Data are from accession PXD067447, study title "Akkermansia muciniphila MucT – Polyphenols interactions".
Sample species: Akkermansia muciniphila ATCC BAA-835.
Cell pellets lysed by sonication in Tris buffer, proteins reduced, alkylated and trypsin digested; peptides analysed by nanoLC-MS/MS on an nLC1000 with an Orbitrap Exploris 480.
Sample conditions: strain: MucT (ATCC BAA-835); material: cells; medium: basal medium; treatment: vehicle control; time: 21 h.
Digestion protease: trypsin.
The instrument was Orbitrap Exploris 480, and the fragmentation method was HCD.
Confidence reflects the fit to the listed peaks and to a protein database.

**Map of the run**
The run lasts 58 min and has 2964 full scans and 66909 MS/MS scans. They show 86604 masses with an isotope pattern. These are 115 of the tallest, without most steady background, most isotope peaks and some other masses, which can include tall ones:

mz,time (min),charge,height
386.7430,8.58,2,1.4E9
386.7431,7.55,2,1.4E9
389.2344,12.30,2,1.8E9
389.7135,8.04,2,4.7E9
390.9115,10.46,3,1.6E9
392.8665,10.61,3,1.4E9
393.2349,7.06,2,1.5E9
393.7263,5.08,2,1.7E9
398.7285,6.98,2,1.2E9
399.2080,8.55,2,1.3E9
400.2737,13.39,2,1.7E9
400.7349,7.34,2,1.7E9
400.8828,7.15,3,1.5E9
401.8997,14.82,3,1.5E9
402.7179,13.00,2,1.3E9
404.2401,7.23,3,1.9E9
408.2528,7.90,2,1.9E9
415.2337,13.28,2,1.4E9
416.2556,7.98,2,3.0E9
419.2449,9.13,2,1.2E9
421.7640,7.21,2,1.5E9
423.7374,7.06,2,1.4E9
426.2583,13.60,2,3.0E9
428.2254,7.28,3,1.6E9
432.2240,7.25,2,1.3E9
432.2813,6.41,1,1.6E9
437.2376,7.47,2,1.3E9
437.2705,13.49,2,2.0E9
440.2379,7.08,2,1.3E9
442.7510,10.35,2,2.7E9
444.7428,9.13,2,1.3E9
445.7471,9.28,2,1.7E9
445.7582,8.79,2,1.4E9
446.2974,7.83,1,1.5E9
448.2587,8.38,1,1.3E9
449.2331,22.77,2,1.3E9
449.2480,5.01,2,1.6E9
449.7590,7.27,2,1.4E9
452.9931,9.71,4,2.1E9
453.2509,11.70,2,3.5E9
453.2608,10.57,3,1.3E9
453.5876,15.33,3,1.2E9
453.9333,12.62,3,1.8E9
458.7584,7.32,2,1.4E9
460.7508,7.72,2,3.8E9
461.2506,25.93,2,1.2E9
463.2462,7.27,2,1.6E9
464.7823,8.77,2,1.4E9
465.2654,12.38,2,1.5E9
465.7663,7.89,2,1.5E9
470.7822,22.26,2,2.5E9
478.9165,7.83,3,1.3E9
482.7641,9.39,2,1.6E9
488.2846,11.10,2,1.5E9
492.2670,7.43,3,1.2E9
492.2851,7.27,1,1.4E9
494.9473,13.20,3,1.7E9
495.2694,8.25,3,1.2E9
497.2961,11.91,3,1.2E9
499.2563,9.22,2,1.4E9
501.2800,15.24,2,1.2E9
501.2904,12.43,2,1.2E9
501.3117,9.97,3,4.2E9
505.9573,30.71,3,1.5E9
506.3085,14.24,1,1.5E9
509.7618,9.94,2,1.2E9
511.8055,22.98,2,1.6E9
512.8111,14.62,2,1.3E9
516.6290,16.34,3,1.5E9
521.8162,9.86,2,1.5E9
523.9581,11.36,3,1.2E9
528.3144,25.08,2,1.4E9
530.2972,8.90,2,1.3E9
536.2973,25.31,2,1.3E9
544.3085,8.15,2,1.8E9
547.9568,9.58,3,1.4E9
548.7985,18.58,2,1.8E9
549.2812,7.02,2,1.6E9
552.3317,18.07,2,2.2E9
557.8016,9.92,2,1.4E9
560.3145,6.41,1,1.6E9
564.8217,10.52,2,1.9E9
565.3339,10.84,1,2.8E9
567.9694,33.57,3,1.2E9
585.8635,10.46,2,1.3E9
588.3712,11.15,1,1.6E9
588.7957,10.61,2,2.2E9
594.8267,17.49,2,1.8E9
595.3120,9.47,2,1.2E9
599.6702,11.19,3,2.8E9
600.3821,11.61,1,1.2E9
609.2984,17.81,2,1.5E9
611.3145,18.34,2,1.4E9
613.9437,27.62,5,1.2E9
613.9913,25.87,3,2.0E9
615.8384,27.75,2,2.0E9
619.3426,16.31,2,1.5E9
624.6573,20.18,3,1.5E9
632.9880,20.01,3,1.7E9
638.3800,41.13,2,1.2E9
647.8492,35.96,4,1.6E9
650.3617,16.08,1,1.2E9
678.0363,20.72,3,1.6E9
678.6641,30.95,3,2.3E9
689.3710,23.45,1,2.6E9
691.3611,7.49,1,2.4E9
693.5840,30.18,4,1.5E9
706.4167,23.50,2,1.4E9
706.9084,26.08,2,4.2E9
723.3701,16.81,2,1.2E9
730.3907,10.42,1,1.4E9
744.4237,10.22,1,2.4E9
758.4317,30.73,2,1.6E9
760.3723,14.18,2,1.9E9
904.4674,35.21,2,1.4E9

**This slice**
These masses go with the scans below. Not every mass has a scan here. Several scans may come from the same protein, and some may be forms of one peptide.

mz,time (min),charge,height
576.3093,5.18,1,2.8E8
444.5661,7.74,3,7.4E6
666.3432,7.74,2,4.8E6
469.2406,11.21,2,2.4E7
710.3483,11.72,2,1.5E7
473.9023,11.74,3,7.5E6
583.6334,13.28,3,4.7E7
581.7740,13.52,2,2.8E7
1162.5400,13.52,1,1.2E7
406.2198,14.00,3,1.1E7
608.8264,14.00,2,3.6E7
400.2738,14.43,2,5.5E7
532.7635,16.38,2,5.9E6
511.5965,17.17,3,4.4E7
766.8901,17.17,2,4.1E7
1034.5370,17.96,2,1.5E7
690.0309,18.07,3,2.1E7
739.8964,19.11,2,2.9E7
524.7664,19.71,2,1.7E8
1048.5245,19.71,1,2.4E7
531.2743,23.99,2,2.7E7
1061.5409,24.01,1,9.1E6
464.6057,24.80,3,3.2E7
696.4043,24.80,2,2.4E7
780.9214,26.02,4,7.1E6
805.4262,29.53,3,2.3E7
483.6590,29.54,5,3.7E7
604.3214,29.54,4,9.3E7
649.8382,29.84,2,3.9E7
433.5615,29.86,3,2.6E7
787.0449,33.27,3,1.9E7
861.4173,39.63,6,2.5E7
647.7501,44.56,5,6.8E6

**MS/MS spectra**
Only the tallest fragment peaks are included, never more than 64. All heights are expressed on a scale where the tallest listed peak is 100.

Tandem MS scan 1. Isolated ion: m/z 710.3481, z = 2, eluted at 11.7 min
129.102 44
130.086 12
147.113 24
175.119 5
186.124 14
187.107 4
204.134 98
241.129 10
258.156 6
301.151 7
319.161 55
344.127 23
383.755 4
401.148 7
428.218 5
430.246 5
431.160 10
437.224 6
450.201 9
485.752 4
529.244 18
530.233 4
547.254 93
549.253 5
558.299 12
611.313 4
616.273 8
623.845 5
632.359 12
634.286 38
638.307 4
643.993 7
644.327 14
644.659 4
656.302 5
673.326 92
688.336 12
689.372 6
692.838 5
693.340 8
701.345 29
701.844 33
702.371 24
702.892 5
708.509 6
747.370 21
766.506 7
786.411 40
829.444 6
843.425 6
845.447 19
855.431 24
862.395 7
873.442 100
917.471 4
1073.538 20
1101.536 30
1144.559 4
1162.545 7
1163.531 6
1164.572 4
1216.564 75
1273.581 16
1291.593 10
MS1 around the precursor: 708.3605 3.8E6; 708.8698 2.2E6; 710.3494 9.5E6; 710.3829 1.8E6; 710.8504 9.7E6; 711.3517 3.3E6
Possible peptides:
1. TRTAQDISPMDGK (confidence 99%)
Source protein: Cysteine--tRNA ligase (cysS, B2UQX2)
Ion assignments:
129.102,y1-H2O
130.086,y1-NH3
147.113,y1
186.124,y2-H2O
187.107,y2-NH3
204.134,y2
241.129,b2-NH3
258.156,b2
301.151,y3-H2O
319.161,y3
344.127,internal PMD
401.148,internal PMDG
428.218,b8-H2O++
430.246,b4
431.160,internal SPMD
437.224,b8++
450.201,y4
485.752,b9++
529.244,y5-H2O
530.233,y5-NH3
547.254,y5
558.299,b5
616.273,y6-H2O
634.286,y6
656.302,b6-NH3
673.326,b6
701.345,p-H2O++
701.844,p-H2O++ M+1
747.370,y7
786.411,b7
845.447,a8
855.431,b8-H2O
862.395,y8
873.442,b8
1073.538,a10
1101.536,b10
1162.545,y11
1216.564,b11
1273.581,b12

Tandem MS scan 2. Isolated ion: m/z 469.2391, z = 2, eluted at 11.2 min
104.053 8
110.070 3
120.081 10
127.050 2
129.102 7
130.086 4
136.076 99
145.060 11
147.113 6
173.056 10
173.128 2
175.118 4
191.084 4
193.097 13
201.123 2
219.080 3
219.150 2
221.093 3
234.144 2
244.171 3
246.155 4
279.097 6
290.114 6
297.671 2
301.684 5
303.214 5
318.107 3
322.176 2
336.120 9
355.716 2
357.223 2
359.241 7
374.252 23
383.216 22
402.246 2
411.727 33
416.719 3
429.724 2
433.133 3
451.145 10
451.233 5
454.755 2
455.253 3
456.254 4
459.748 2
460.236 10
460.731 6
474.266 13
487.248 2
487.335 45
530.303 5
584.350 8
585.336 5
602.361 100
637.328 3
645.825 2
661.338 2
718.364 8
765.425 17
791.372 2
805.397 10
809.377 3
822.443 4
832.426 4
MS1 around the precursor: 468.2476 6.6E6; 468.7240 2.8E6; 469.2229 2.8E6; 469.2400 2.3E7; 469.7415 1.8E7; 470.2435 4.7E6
Possible peptides:
1. DGYDLARK (confidence 99%)
Source protein: Cysteine--tRNA ligase (cysS, B2UQX2)
Ion assignments:
129.102,y1-H2O
130.086,y1-NH3
136.076,Y immonium
145.060,a2
147.113,y1
173.056,b2
193.097,internal GY-CO
221.093,internal GY
244.171,y4++
279.097,internal YD
301.684,y5++
303.214,y2
318.107,b3-H2O
336.120,b3
357.223,y3-NH3
374.252,y3
383.216,y6++
411.727,y7++
433.133,b4-H2O
451.145,b4
456.254,internal DLAR
460.236,p-H2O++
460.731,p-NH3++
487.335,y4
584.350,y5-H2O
585.336,y5-NH3
602.361,y5
765.425,y6
791.372,b7
822.443,y7
Likely interfering peptide: MSGMQVQR, 2+, precursor 468.72. Ions: y1 175.118, b2 219.080, y3 402.246, y4 530.303, y6 718.364, y7 805.397

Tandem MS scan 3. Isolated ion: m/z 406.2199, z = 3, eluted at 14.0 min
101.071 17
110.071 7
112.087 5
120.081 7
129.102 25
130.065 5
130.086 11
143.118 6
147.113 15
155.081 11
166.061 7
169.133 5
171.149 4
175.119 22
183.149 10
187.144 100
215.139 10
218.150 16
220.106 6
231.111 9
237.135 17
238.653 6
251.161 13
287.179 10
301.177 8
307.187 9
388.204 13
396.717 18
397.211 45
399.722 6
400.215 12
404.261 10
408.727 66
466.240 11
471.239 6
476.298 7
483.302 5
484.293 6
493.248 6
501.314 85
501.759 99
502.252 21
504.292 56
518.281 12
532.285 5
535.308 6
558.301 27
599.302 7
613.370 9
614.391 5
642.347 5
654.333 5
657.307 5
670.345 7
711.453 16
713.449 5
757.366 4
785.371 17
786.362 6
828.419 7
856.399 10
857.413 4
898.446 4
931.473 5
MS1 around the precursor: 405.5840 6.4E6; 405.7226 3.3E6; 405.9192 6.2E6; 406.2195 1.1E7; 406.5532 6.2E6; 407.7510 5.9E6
Possible peptides:
1. TLADQRWQAK (confidence 99%)
Source protein: Cysteine--tRNA ligase (cysS, B2UQX2)
Ion assignments:
101.071,Q immonium
112.087,R-NH3 immonium
129.102,y1-H2O
130.086,y1-NH3
147.113,y1
187.144,a2
215.139,b2
218.150,y2
400.215,p-H2O+++
408.727,y6++
466.240,y7++
493.248,y8-NH3++
501.759,y8++
532.285,y4
558.301,y9++
599.302,internal QRWQ
931.473,y7

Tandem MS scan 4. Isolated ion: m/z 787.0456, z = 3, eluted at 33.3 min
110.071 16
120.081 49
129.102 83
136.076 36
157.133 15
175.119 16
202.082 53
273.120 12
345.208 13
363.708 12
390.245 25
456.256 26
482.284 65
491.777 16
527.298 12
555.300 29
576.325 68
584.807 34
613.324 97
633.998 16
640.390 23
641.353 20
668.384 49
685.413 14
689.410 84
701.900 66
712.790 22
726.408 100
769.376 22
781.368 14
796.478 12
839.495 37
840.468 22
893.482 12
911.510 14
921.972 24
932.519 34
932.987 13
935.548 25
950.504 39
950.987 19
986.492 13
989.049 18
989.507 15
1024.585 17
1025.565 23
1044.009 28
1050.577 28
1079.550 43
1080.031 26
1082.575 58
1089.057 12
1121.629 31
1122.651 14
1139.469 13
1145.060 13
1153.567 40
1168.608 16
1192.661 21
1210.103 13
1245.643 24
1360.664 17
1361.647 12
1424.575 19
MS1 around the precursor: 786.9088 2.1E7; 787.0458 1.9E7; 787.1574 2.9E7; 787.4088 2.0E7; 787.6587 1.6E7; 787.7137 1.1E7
Possible peptides:
1. SNADEYEKDSVADFVLWKSR (confidence 99%)
Source protein: Cysteine--tRNA ligase (cysS, B2UQX2)
Ion assignments:
120.081,F immonium
136.076,Y immonium
175.119,y1
202.082,b2
273.120,b3
345.208,y5++
390.245,y3
576.325,y4
689.410,y5
712.790,b13++
781.368,p-NH3+++
921.972,y15++
935.548,y7
986.492,y16++
1044.009,y17++
1050.577,y8
1424.575,b13
Likely interfering peptide: RGQVNLKDAADIKNNFDYGGEILMGHLR, 4+, precursor 786.91. Ions: y4 482.284, b5 555.300, y5 613.324, b6 668.384, y6 726.408, b7 796.478, y7 839.495, b8 911.510, y10 1082.575, b11 1168.608, y11 1245.643, y12 1360.664

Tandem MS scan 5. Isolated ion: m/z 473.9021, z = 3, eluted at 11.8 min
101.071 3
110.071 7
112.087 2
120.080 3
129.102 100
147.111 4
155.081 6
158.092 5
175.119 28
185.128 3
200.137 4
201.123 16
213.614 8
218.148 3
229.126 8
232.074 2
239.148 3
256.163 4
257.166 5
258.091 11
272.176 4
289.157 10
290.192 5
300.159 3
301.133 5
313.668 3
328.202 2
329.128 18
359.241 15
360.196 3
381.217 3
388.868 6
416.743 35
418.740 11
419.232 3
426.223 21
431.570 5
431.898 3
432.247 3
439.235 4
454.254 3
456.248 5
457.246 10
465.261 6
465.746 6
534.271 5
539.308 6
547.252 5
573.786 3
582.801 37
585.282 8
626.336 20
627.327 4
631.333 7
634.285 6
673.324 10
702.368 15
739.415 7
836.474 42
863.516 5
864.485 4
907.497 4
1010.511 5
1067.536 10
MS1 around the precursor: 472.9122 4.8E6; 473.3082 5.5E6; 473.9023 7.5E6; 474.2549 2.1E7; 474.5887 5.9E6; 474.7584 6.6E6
Same neutral mass as scan 1, at another charge and at about the same time. Shared peaks include that scan's b6, y1, y5 and y6.
Possible peptides:
1. TRTAQDISPMDGK (confidence 90%)
Source protein: Cysteine--tRNA ligase (cysS, B2UQX2)
Ion assignments:
101.071,Q immonium
112.087,R-NH3 immonium
129.102,y1-H2O
147.111,y1
547.252,y5
634.285,y6
673.324,b6
Likely interfering peptide: GAKPGCAPLSIHGGR, 3+, precursor 474.25. Ions: y1 175.119, y4 426.223, y5 539.308, b7 585.282, y6 626.336, y8 836.474, y11 1067.536

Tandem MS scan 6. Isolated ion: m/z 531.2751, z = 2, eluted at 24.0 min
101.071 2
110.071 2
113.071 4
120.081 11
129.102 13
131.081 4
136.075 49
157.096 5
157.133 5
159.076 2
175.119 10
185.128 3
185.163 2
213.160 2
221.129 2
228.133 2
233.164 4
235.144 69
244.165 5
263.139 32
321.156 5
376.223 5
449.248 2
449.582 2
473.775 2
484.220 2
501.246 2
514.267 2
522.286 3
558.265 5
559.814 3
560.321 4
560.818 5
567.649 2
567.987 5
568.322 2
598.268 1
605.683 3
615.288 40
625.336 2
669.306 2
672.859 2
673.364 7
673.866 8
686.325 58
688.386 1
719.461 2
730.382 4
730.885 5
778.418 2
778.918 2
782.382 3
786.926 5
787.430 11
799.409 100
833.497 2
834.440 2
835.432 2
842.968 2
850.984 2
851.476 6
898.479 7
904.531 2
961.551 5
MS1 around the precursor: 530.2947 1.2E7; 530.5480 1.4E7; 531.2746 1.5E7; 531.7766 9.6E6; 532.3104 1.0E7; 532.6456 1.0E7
Possible peptides:
1. YVLAGGYYR (confidence 99%)
Source protein: Cysteine--tRNA ligase (cysS, B2UQX2)
Ion assignments:
136.075,Y immonium
157.133,internal LA-CO
175.119,y1
185.128,internal LA
185.163,internal VL-CO
213.160,internal VL
235.144,a2
263.139,b2
321.156,y2-NH3
376.223,b3
484.220,y3-NH3
501.246,y3
558.265,y4
615.288,y5
686.325,y6
782.382,y7-NH3
799.409,y7
898.479,y8

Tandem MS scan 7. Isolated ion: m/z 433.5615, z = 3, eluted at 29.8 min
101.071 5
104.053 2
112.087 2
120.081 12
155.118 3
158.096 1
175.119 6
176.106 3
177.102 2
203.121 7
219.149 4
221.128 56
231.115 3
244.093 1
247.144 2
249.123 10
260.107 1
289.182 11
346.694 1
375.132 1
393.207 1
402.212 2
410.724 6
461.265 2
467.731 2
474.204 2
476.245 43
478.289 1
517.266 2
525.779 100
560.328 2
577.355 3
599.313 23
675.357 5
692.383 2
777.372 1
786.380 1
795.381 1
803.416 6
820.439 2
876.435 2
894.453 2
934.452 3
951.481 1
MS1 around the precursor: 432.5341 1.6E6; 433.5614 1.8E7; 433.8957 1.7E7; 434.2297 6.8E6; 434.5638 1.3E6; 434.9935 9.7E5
Possible peptides:
1. TFVMQDVFRR (confidence 99%)
Source protein: Cysteine--tRNA ligase (cysS, B2UQX2)
Ion assignments:
101.071,Q immonium
104.053,M immonium
112.087,R-NH3 immonium
120.081,F immonium
175.119,y1
219.149,internal FV-CO
221.128,a2
231.115,b2-H2O
244.093,internal QD
247.144,internal FV
249.123,b2
260.107,internal MQ
289.182,y4++
346.694,y5++
375.132,internal MQD
402.212,y6-NH3++
410.724,y6++
461.265,y3-NH3
467.731,y7-NH3++
474.204,internal VMQD
476.245,y7++
478.289,y3
517.266,y8-NH3++
525.779,y8++
560.328,y4-NH3
577.355,y4
599.313,y9++
675.357,y5-NH3
692.383,y5
803.416,y6-NH3
820.439,y6
934.452,y7-NH3
951.481,y7

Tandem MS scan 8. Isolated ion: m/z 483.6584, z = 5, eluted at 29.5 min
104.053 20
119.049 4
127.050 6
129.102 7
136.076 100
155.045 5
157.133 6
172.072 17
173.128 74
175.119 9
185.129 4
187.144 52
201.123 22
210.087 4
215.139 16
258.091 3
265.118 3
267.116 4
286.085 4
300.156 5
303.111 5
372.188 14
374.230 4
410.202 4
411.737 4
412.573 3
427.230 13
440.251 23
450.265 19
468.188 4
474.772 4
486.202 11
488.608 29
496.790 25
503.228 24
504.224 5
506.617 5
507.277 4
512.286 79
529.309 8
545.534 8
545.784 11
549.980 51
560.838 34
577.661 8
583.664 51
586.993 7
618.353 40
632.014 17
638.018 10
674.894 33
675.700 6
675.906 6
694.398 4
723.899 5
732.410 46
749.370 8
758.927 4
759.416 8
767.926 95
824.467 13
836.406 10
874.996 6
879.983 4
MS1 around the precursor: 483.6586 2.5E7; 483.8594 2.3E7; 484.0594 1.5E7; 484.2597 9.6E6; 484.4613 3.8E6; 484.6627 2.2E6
Possible peptides:
1. SLGNMYTLADLDKLGHRPSAVR (confidence 99%)
Source protein: Cysteine--tRNA ligase (cysS, B2UQX2)
Ion assignments:
104.053,M immonium
136.076,Y immonium
157.133,internal LA-CO
172.072,internal GN
173.128,a2
175.119,y1
185.129,internal LA
187.144,internal TL-CO
201.123,b2
215.139,internal TL
265.118,internal YT
300.156,internal LAD
303.111,internal GNM
372.188,b4
374.230,y10+++
411.737,y7++
412.573,y11+++
440.251,y8++
450.265,y12+++
486.202,b5-NH3
488.608,y13+++
496.790,y9++
503.228,b5
512.286,y14+++
529.309,y5
549.980,y15+++
560.838,y10++
583.664,y16+++
618.353,y11++
638.018,y17+++
674.894,y12++
723.899,y13-NH3++
732.410,y13++
758.927,y14-H2O++
759.416,y14-NH3++
767.926,y14++
824.467,y15++
874.996,y16++

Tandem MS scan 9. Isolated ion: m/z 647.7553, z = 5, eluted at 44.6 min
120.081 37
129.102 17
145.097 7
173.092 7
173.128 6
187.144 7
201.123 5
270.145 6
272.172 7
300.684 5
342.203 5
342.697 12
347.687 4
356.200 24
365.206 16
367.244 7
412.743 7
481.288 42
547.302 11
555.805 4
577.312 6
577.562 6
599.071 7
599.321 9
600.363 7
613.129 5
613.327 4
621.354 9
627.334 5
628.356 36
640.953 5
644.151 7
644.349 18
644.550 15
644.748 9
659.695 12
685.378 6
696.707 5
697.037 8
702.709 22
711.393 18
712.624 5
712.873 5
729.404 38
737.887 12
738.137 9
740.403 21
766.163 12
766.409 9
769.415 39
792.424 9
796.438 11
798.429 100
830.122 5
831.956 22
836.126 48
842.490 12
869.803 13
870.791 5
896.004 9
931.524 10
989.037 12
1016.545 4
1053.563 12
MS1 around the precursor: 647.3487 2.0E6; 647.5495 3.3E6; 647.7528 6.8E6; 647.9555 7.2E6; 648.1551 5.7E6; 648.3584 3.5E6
Possible peptides:
1. RPLNFTLSSLEDAKAALNRLSKFDMQLR (confidence 99%)
Source protein: Cysteine--tRNA ligase (cysS, B2UQX2)
Ion assignments:
120.081,F immonium
173.128,internal LS-CO
201.123,internal LS
356.200,b6-H2O++
365.206,b6++
367.244,b3
412.743,b7-H2O++
481.288,b4
547.302,y4
600.363,a5
621.354,y16+++
628.356,b5
644.151,p-H2O^5
644.349,p-NH3^5
644.550,p-NH3^5 M+1
644.748,p-NH3^5 M+2
659.695,y17+++
702.709,y18+++
711.393,b6-H2O
729.404,b6
740.403,y19+++
769.415,y20+++
796.438,y13++
798.429,y21+++
831.956,y14++
836.126,y22+++
842.490,b7
869.803,y23+++
896.004,y15++
931.524,y16++
989.037,y17++
1016.545,b9
1053.563,y18++

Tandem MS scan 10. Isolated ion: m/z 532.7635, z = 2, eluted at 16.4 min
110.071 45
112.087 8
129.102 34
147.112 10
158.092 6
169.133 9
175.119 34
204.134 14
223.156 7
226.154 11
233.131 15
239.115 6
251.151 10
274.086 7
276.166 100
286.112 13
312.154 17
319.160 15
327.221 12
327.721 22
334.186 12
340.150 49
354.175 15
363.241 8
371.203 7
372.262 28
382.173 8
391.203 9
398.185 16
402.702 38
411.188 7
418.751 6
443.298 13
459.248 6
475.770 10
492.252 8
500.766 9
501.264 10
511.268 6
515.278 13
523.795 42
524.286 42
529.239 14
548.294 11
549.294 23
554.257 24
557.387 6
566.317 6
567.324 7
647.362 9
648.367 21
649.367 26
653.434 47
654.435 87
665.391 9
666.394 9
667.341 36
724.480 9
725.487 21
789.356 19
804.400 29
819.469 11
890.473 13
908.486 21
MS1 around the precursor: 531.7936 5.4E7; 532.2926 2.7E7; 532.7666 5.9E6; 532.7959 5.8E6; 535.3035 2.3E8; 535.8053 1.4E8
Possible peptides:
1. M[+15.9949]LHLYDTR (confidence 99%)
Source protein: Cysteine--tRNA ligase (cysS, B2UQX2)
Ion assignments:
110.071,H immonium
112.087,R-NH3 immonium
158.092,y1-NH3
175.119,y1
233.131,a2
276.166,y2
334.186,b3-CH4SO
398.185,b3
402.702,y6++
459.248,y7++
500.766,p-CH4SO++
501.264,p-CH4SO++ M+1
511.268,b4
529.239,internal HLYD
554.257,y4
667.341,y5
789.356,b6
804.400,y6

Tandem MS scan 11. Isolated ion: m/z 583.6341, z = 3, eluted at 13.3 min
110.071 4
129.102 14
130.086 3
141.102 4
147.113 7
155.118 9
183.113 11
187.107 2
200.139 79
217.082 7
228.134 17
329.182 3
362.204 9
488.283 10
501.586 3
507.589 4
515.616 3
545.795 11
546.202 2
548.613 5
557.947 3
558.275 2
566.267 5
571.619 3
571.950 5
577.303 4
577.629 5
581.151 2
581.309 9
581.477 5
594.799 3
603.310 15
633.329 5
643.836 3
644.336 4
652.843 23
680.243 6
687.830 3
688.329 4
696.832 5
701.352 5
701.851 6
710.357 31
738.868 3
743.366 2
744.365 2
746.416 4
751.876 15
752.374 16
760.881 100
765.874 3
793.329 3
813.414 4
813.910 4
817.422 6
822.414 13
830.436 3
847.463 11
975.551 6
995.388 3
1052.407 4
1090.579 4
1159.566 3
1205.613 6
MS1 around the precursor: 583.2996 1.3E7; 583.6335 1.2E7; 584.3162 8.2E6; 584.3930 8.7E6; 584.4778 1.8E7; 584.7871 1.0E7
Possible peptides:
1. NLTDVDDKTIRDSQK picked at isotope +1 (confidence 99%)
Source protein: Cysteine--tRNA ligase (cysS, B2UQX2)
Ion assignments:
129.102,y1-H2O
130.086,y1-NH3
147.113,y1
200.139,a2
217.082,internal TD
228.134,b2
329.182,b3
362.204,y3
488.283,y8++
507.589,y13+++
545.795,y9++
577.629,p-NH3+++
594.799,y10-NH3++
603.310,y10++
633.329,y5
643.836,y11-H2O++
644.336,y11-NH3++
652.843,y11++
701.352,y12-H2O++
701.851,y12-NH3++
710.357,y12++
746.416,y6
751.876,y13-H2O++
752.374,y13-NH3++
760.881,y13++
817.422,y14++
830.436,y7-NH3
847.463,y7
975.551,y8
1090.579,y9
1205.613,y10

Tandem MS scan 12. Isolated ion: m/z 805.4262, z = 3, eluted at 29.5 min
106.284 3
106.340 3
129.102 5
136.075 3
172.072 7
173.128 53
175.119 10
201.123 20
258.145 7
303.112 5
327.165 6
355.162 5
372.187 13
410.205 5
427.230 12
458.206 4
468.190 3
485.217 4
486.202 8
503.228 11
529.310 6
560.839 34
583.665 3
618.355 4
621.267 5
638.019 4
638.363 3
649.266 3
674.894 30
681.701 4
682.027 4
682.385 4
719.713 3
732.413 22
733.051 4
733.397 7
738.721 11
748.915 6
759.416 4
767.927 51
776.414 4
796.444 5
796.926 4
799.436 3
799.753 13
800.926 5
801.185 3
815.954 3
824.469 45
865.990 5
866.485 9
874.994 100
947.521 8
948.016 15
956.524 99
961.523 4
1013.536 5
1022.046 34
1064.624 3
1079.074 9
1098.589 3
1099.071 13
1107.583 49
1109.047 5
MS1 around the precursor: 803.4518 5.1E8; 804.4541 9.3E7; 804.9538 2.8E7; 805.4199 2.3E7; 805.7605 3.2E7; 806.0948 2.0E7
The same neutral mass as scan 8, at another charge and at about the same time. Recurring here: that scan's y5, y10++, y11++, y12++, y13++, y14++, y15++ and y16++.
Possible peptides:
1. SLGNMYTLADLDKLGHRPSAVR (confidence 99%)
Source protein: Cysteine--tRNA ligase (cysS, B2UQX2)
Ion assignments:
136.075,Y immonium
172.072,internal GN
173.128,a2
175.119,y1
201.123,b2
258.145,b3
303.112,internal GNM
355.162,b4-NH3
372.187,b4
485.217,b5-H2O
486.202,b5-NH3
503.228,b5
529.310,y5
560.839,y10++
618.355,y11++
649.266,b6-NH3
674.894,y12++
719.713,y19+++
732.413,y13++
738.721,y20+++
759.416,y14-NH3++
767.927,y14++
776.414,y21+++
799.753,p-NH3+++
815.954,y15-NH3++
824.469,y15++
865.990,y16-H2O++
866.485,y16-NH3++
874.994,y16++
947.521,y17-H2O++
948.016,y17-NH3++
956.524,y17++
1013.536,y18-NH3++
1022.046,y18++
1079.074,y19++
1099.071,y20-NH3++
1107.583,y20++

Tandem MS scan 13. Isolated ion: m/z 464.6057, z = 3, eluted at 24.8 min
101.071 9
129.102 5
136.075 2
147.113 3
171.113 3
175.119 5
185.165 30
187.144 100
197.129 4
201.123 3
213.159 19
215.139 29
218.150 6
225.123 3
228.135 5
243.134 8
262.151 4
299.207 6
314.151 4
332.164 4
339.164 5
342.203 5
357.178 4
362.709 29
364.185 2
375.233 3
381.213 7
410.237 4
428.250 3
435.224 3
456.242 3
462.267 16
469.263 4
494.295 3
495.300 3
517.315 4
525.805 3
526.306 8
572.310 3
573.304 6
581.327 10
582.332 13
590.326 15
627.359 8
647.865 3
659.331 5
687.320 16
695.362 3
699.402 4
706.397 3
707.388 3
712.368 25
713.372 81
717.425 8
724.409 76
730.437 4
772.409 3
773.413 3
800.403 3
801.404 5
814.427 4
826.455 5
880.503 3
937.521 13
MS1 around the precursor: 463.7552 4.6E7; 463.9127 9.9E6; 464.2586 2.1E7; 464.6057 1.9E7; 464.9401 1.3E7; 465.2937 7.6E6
Possible peptides:
1. VLELGGVPTTHIR (confidence 99%)
Source protein: Cysteine--tRNA ligase (cysS, B2UQX2)
Ion assignments:
175.119,y1
185.165,a2
213.159,b2
228.135,internal LGG
342.203,b3
357.178,internal ELGG
362.709,y6++
469.263,y9++
494.295,b5-H2O
525.805,y10++
526.306,y4
581.327,y11-H2O++
590.326,y11++
627.359,y5
706.397,y6-H2O
707.388,y6-NH3
724.409,y6
880.503,y8
937.521,y9
Likely interfering peptide: GWRDTAIQSLSR, 3+, precursor 463.91. Ions: y2 262.151, y3 375.233, y4 462.267, b6 687.320, b7 800.403

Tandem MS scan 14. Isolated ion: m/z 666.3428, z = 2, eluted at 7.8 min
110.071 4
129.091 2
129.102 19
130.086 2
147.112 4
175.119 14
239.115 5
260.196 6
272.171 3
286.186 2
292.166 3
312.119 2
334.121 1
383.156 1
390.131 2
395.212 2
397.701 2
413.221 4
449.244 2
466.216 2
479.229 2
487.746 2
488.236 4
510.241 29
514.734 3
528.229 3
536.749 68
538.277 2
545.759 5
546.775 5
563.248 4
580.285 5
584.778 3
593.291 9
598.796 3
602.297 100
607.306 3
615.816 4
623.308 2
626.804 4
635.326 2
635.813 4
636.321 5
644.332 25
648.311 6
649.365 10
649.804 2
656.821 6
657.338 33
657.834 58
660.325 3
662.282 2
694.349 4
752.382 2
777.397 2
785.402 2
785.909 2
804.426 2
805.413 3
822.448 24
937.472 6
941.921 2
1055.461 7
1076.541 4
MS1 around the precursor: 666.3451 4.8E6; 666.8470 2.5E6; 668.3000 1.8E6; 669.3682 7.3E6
Possible peptides:
1. THRDQRYDLK (confidence 99%)
Source protein: SsrA-binding protein (smpB, B2ULK9)
Ion assignments:
110.071,H immonium
129.102,y1-H2O
130.086,y1-NH3
147.112,y1
239.115,b2
260.196,y2
395.212,b3
397.701,b6++
479.229,b7++
510.241,b4
528.229,b8-NH3++
536.749,b8++
538.277,y4
584.778,b9-NH3++
593.291,b9++
607.306,y9-NH3++
615.816,y9++
657.338,p-H2O++
657.834,p-NH3++
804.426,y6-H2O
805.413,y6-NH3
822.448,y6
937.472,y7
1055.461,b8-NH3
1076.541,y8-NH3

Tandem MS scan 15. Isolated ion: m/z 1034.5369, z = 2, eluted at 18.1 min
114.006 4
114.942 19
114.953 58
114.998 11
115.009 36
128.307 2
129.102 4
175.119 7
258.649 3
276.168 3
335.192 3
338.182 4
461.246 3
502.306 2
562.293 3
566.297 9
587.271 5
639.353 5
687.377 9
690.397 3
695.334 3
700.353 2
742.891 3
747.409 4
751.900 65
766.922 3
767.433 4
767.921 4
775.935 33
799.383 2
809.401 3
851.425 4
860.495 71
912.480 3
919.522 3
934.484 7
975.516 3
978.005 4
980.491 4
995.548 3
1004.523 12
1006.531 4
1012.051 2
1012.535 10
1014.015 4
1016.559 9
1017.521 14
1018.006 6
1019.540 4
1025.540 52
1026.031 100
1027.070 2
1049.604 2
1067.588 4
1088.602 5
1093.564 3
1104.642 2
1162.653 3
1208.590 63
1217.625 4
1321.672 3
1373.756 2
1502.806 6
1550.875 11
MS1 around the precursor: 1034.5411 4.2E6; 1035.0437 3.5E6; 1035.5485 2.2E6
Possible peptides:
1. LSHLDERELDLGKTANTR (confidence 90%)
Source protein: Cysteine--tRNA ligase (cysS, B2UQX2)
Ion assignments:
175.119,y1
276.168,y2
338.182,b3
461.246,y4
562.293,y5
566.297,b5
687.377,y12++
690.397,y6
695.334,b6
742.891,y13-H2O++
747.409,y7
751.900,y13++
809.401,y14++
851.425,b7
860.495,y8
934.484,y16++
975.516,y9
978.005,y17++
980.491,b8
1025.540,p-H2O++
1026.031,p-NH3++
1088.602,y10
1093.564,b9
1208.590,b10
1321.672,b11
1373.756,y12
1502.806,y13

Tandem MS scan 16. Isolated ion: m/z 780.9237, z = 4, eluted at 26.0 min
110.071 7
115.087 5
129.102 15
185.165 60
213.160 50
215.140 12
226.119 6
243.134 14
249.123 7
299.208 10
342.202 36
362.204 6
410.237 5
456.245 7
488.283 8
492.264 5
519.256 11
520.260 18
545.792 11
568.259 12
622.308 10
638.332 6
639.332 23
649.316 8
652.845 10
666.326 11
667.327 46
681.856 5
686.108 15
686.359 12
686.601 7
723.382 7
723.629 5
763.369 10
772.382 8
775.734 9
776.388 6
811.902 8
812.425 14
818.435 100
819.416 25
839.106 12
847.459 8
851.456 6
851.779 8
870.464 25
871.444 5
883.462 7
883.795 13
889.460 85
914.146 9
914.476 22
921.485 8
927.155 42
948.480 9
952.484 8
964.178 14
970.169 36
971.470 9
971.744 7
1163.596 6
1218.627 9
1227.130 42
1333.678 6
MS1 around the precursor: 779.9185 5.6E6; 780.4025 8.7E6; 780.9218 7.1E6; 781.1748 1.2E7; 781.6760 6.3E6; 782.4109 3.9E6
Compared with scan 13, this peptide measures about 1728.87 Da heavier. Shared peaks include that scan's b2 and b3. Shifted by that mass, divided by the ion's charge: that scan's y6++ to 1227.130 (y21++ here), y9++ to 1333.678 (y24++ here).
Possible peptides:
1. VLELGGVPTTHIRNLTDVDDKTIRDSQK (confidence 90%)
Source protein: Cysteine--tRNA ligase (cysS, B2UQX2)
Ion assignments:
110.071,H immonium
129.102,y1-H2O
185.165,a2
213.160,b2
215.140,internal LT
243.134,internal LE
342.202,b3
362.204,y3
488.283,y8++
545.792,y9++
652.845,y11++
818.435,y21+++
847.459,y7
851.456,y22+++
870.464,y23+++
889.460,y24+++
927.155,y25+++
952.484,y16++
970.169,y26+++
1218.627,y21-NH3++
1227.130,y21++
1333.678,y24++

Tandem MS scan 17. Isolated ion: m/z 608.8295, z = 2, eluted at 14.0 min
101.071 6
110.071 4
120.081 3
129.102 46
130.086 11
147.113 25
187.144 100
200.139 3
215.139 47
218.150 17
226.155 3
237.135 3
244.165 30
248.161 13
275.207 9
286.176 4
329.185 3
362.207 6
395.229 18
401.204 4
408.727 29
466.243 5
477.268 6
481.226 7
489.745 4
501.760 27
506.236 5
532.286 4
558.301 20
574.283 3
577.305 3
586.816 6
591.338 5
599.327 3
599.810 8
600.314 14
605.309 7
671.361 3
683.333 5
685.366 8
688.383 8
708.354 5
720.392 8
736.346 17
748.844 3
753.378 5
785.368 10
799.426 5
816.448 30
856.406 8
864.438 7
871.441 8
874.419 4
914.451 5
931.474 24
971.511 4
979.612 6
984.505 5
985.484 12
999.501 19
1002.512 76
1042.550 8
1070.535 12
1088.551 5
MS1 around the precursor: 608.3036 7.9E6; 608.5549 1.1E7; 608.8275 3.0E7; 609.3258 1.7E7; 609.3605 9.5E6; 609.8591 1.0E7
Same neutral mass as scan 3, at another charge and at about the same time. The peaks in common include scan 3's y1, y2, y4, y6++, y7, y7++, y8++ and y9++.
Possible peptides:
1. TLADQRWQAK (confidence 90%)
Source protein: Cysteine--tRNA ligase (cysS, B2UQX2)
Ion assignments:
101.071,Q immonium
129.102,y1-H2O
130.086,y1-NH3
147.113,y1
187.144,a2
200.139,y2-H2O
215.139,b2
218.150,y2
286.176,b3
329.185,y3-NH3
401.204,b4
408.727,y6++
466.243,y7++
501.760,y8++
532.286,y4
558.301,y9++
600.314,p-NH3++
671.361,y5-NH3
685.366,b6
688.383,y5
799.426,y6-NH3
816.448,y6
871.441,b7
914.451,y7-NH3
931.474,y7
971.511,a8
984.505,y8-H2O
985.484,y8-NH3
999.501,b8
1002.512,y8
1070.535,b9

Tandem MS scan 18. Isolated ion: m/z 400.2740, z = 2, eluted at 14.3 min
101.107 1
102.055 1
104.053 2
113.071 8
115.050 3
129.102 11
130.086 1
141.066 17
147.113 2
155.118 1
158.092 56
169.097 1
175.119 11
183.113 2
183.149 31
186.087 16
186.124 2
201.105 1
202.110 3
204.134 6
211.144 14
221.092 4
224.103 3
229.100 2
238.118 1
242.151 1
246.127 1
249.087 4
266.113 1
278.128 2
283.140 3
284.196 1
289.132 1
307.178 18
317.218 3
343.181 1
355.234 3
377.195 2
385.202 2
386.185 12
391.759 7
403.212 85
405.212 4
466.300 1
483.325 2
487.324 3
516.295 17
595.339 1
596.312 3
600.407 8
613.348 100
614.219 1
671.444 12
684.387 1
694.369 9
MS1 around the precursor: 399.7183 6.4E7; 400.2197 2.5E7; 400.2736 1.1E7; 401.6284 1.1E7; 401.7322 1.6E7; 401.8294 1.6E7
Possible peptides:
1. KLALGLGK (confidence 70%)
2. KALLGLGK (confidence 5%)
These differ by one swap of neighbours.
Source protein: SsrA-binding protein (smpB, B2ULK9), if the peptide is right
Ion assignments under the best match:
101.107,a1
129.102,y1-H2O
130.086,y1-NH3
147.113,y1
186.124,y2-H2O
204.134,y2
317.218,y3
391.759,p-NH3++
466.300,b5-NH3
483.325,b5
487.324,y5
671.444,y7

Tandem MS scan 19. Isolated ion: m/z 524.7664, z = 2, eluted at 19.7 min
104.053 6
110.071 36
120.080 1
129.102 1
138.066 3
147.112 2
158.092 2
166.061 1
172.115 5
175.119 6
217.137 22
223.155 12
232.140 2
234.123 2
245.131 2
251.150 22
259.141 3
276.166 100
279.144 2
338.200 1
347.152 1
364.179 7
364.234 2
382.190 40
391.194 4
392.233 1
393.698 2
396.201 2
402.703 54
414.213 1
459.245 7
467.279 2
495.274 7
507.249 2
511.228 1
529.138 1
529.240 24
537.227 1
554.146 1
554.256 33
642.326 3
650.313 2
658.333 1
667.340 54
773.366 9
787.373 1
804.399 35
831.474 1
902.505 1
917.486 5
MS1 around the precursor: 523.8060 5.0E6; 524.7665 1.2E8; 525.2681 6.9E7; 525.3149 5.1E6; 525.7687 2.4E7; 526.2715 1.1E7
Against scan 10, the neutral mass is about 15.99 Da lighter. Recurring here: scan 10's y1, y2, y4, y5, y6, y6++ and y7++. Shifted by that mass: scan 10's b3 to 382.190, b4 to 495.274, b6 to 773.366.
Possible peptides:
1. MLHLYDTR (confidence 99%)
Source protein: Cysteine--tRNA ligase (cysS, B2UQX2)
Ion assignments:
104.053,M immonium
110.071,H immonium
158.092,y1-NH3
175.119,y1
217.137,a2
223.155,internal LH-CO
245.131,b2
251.150,internal LH
259.141,y2-NH3
276.166,y2
364.179,b3-H2O
364.234,internal LHL
382.190,b3
391.194,y3
393.698,y6-H2O++
402.703,y6++
414.213,internal HLY
459.245,y7++
467.279,a4
495.274,b4
529.240,internal HLYD
537.227,y4-NH3
554.256,y4
650.313,y5-NH3
658.333,b5
667.340,y5
773.366,b6
787.373,y6-NH3
804.399,y6
917.486,y7

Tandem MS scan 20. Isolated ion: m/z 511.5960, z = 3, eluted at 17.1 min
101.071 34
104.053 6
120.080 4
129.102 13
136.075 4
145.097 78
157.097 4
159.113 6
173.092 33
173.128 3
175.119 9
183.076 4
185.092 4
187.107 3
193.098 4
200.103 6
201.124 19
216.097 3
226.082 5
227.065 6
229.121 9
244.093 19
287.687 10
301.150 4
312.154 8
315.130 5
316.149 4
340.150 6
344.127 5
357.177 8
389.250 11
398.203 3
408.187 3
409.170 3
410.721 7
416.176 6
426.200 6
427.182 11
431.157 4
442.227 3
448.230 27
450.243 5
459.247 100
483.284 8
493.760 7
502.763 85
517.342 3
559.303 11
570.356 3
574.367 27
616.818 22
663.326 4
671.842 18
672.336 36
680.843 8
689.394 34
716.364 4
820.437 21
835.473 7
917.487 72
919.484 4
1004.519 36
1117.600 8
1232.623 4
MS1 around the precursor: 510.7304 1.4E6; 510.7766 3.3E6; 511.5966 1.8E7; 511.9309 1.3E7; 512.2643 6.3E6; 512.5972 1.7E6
Possible peptides:
1. TAQDISPMDGKTLR (confidence 99%)
Source protein: Cysteine--tRNA ligase (cysS, B2UQX2)
Ion assignments:
101.071,Q immonium
104.053,M immonium
145.097,a2
157.097,internal SP-CO
173.092,b2
173.128,internal IS-CO
175.119,y1
185.092,internal SP
200.103,internal AQ
201.124,internal IS
216.097,internal QD-CO
244.093,internal QD
287.687,y5++
301.150,b3
315.130,internal AQD
316.149,internal DIS
344.127,internal PMD
357.177,internal QDI
389.250,y3
410.721,y7++
416.176,b4
431.157,internal SPMD
450.243,y8-H2O++
459.247,y8++
493.760,y9-H2O++
502.763,y9++
517.342,y4
559.303,y10++
574.367,y5
616.818,y11++
671.842,y12-H2O++
672.336,y12-NH3++
680.843,y12++
689.394,y6
716.364,y13++
820.437,y7
917.487,y8
1004.519,y9
1117.600,y10
1232.623,y11

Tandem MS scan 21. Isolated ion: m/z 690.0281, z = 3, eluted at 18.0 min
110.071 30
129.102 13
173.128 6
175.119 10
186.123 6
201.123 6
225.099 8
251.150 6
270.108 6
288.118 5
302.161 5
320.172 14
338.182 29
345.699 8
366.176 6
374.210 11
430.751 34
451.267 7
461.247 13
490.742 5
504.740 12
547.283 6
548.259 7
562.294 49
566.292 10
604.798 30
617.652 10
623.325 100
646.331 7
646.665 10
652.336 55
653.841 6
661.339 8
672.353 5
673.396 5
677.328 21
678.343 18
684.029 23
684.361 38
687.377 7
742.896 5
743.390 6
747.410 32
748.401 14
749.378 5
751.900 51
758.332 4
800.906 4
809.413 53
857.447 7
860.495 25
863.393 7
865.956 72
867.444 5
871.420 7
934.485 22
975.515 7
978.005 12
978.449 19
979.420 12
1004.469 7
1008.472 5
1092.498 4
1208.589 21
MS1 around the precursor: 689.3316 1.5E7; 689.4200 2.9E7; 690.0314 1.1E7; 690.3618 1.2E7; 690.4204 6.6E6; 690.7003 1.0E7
Same neutral mass as scan 15, at another charge and at about the same time. The peaks in common include that scan's y7, y8, y9, y12++, y13++, y14++, y16++ and y17++.
Possible peptides:
1. LSHLDERELDLGKTANTR (confidence 90%)
Source protein: Cysteine--tRNA ligase (cysS, B2UQX2)
Ion assignments:
110.071,H immonium
173.128,a2
175.119,y1
186.123,internal GK
201.123,b2
225.099,internal SH
251.150,internal HL
320.172,b3-H2O
338.182,b3
345.699,y6++
366.176,internal HLD
374.210,y7++
430.751,y8++
451.267,b4
461.247,y4
490.742,b8++
547.283,b9++
562.294,y5
566.292,b5
604.798,b10++
623.325,y16+++
652.336,b11-H2O++
661.339,b11++
677.328,b6-H2O
684.029,p-H2O+++
684.361,p-NH3+++
687.377,y12++
742.896,y13-H2O++
743.390,y13-NH3++
747.410,y7
751.900,y13++
800.906,y14-NH3++
809.413,y14++
857.447,y15-NH3++
860.495,y8
865.956,y15++
934.485,y16++
975.515,y9
978.005,y17++
1208.589,b10

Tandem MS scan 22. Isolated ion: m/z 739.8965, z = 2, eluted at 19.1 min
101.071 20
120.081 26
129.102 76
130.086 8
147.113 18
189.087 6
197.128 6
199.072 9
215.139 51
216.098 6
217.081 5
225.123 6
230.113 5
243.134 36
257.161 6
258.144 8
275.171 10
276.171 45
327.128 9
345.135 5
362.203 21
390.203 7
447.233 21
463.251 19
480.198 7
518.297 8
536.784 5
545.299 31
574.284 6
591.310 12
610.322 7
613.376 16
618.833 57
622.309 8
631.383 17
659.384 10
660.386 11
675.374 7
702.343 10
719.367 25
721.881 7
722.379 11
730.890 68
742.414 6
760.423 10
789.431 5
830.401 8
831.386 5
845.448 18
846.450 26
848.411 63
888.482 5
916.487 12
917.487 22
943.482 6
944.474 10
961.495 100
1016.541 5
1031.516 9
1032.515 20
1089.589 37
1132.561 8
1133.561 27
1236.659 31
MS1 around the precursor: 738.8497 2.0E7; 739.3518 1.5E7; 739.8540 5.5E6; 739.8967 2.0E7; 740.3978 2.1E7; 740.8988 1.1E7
Possible peptides:
1. EIFKLEQQTSQK (confidence 99%)
Source protein: SsrA-binding protein (smpB, B2ULK9)
Ion assignments:
101.071,Q immonium
120.081,F immonium
129.102,y1-H2O
130.086,y1-NH3
147.113,y1
189.087,internal TS
215.139,a2
216.098,internal SQ
225.123,b2-H2O
230.113,internal QT
243.134,b2
257.161,y2-H2O
258.144,y2-NH3
275.171,y2
276.171,internal FK
362.203,y3
390.203,b3
463.251,y4
518.297,b4
536.784,y9-NH3++
545.299,y9++
574.284,y5-NH3
591.310,y5
610.322,y10-NH3++
613.376,b5-H2O
618.833,y10++
631.383,b5
675.374,y11++
702.343,y6-NH3
719.367,y6
730.890,p-H2O++
742.414,b6-H2O
760.423,b6
830.401,y7-H2O
831.386,y7-NH3
848.411,y7
888.482,b7
943.482,y8-H2O
944.474,y8-NH3
961.495,y8
1016.541,b8
1089.589,y9
1236.659,y10
Likely interfering peptide: DTQTDAGELVSQGR, 2+, precursor 738.85. Ions: b2 217.081, y4 447.233, y6 659.384, y8 845.448, y9 916.487, y10 1031.516, y11 1132.561

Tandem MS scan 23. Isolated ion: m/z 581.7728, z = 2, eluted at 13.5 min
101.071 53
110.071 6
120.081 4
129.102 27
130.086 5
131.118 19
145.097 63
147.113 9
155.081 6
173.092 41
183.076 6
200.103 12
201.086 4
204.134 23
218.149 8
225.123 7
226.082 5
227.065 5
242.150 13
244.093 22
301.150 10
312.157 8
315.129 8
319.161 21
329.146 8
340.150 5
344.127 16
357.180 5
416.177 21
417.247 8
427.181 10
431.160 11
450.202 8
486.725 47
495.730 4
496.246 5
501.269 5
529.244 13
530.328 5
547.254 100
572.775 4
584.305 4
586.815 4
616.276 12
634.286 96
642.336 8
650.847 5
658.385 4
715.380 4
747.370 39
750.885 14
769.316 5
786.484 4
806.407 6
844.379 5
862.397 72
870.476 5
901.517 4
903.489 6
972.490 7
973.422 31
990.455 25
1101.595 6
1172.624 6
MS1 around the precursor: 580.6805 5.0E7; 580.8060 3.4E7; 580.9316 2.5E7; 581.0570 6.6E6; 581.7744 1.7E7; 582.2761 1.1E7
Against scan 1, the neutral mass is about 257.15 Da lighter. The peaks in common include that scan's y1, y2, y3, y4, y5, y6, y7 and y8. Shifted by that mass: that scan's b4 to 173.092 (b2 here), b5 to 301.150 (b3 here), b6 to 416.177 (b4 here), b10 to 844.379 (b8 here).
Possible peptides:
1. TAQDISPMDGK (confidence 99%)
Source protein: Cysteine--tRNA ligase (cysS, B2UQX2)
Ion assignments:
101.071,Q immonium
129.102,y1-H2O
130.086,y1-NH3
145.097,a2
147.113,y1
155.081,b2-H2O
173.092,b2
200.103,internal AQ
204.134,y2
244.093,internal QD
301.150,b3
315.129,internal AQD
319.161,y3
344.127,internal PMD
357.180,internal QDI
416.177,b4
431.160,internal SPMD
450.202,y4
486.725,y9-H2O++
495.730,y9++
529.244,y5-H2O
547.254,y5
616.276,y6-H2O
634.286,y6
747.370,y7
844.379,b8
862.397,y8
973.422,y9-NH3
990.455,y9
Likely interfering peptide: LQAEQAEADKQIAQAK, 3+, precursor 581.31. Ions: y2 218.149, b2 242.150, y4 417.247, y5 530.328, y6 658.385, y7 786.484, y10 1101.595, y11 1172.624

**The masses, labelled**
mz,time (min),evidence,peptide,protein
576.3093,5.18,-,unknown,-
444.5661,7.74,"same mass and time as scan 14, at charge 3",THRDQRYDLK,smpB
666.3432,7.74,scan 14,THRDQRYDLK,smpB
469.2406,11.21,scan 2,DGYDLARK,cysS
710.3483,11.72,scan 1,TRTAQDISPMDGK,cysS
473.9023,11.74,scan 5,TRTAQDISPMDGK,cysS
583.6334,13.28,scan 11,NLTDVDDKTIRDSQK picked at isotope +1,cysS
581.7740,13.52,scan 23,TAQDISPMDGK,cysS
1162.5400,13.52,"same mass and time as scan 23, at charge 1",TAQDISPMDGK,cysS
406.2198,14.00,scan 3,TLADQRWQAK,cysS
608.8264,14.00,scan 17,TLADQRWQAK,cysS
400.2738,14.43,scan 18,KLALGLGK (uncertain),"smpB, if the peptide is right"
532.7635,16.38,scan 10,M[+15.9949]LHLYDTR,cysS
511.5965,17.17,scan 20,TAQDISPMDGKTLR,cysS
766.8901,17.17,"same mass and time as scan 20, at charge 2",TAQDISPMDGKTLR,cysS
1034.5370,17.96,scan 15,LSHLDERELDLGKTANTR,cysS
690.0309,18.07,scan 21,LSHLDERELDLGKTANTR,cysS
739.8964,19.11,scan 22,EIFKLEQQTSQK,smpB
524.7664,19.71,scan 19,MLHLYDTR,cysS
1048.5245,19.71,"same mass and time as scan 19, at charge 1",MLHLYDTR,cysS
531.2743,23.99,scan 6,YVLAGGYYR,cysS
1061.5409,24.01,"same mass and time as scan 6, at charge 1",YVLAGGYYR,cysS
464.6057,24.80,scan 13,VLELGGVPTTHIR,cysS
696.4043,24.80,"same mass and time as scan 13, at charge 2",VLELGGVPTTHIR,cysS
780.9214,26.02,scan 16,VLELGGVPTTHIRNLTDVDDKTIRDSQK,cysS
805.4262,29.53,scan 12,SLGNMYTLADLDKLGHRPSAVR,cysS
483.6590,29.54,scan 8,SLGNMYTLADLDKLGHRPSAVR,cysS
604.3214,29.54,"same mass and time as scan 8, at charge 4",SLGNMYTLADLDKLGHRPSAVR,cysS
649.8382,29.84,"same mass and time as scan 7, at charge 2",TFVMQDVFRR,cysS
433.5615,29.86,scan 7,TFVMQDVFRR,cysS
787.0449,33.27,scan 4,SNADEYEKDSVADFVLWKSR,cysS
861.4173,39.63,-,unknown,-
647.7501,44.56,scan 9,RPLNFTLSSLEDAKAALNRLSKFDMQLR,cysS

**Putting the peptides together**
- Scans 1, 2, 3, 4, 5, 6, 7, 8, 9, 10, 11, 12, 13, 15, 16, 17, 19, 20, 21 and 23: 15 peptides of Cysteine--tRNA ligase (cysS, B2UQX2). These scans cover residues 1-24, 43-80, 155-192, 277-335, 428-437 and 464-471 of its 471 residues.
- Scans 14 and 22: 2 peptides of SsrA-binding protein (smpB, B2ULK9). These scans cover residues 87-98 and 125-134 of its 152 residues. Scan 18 may belong here too.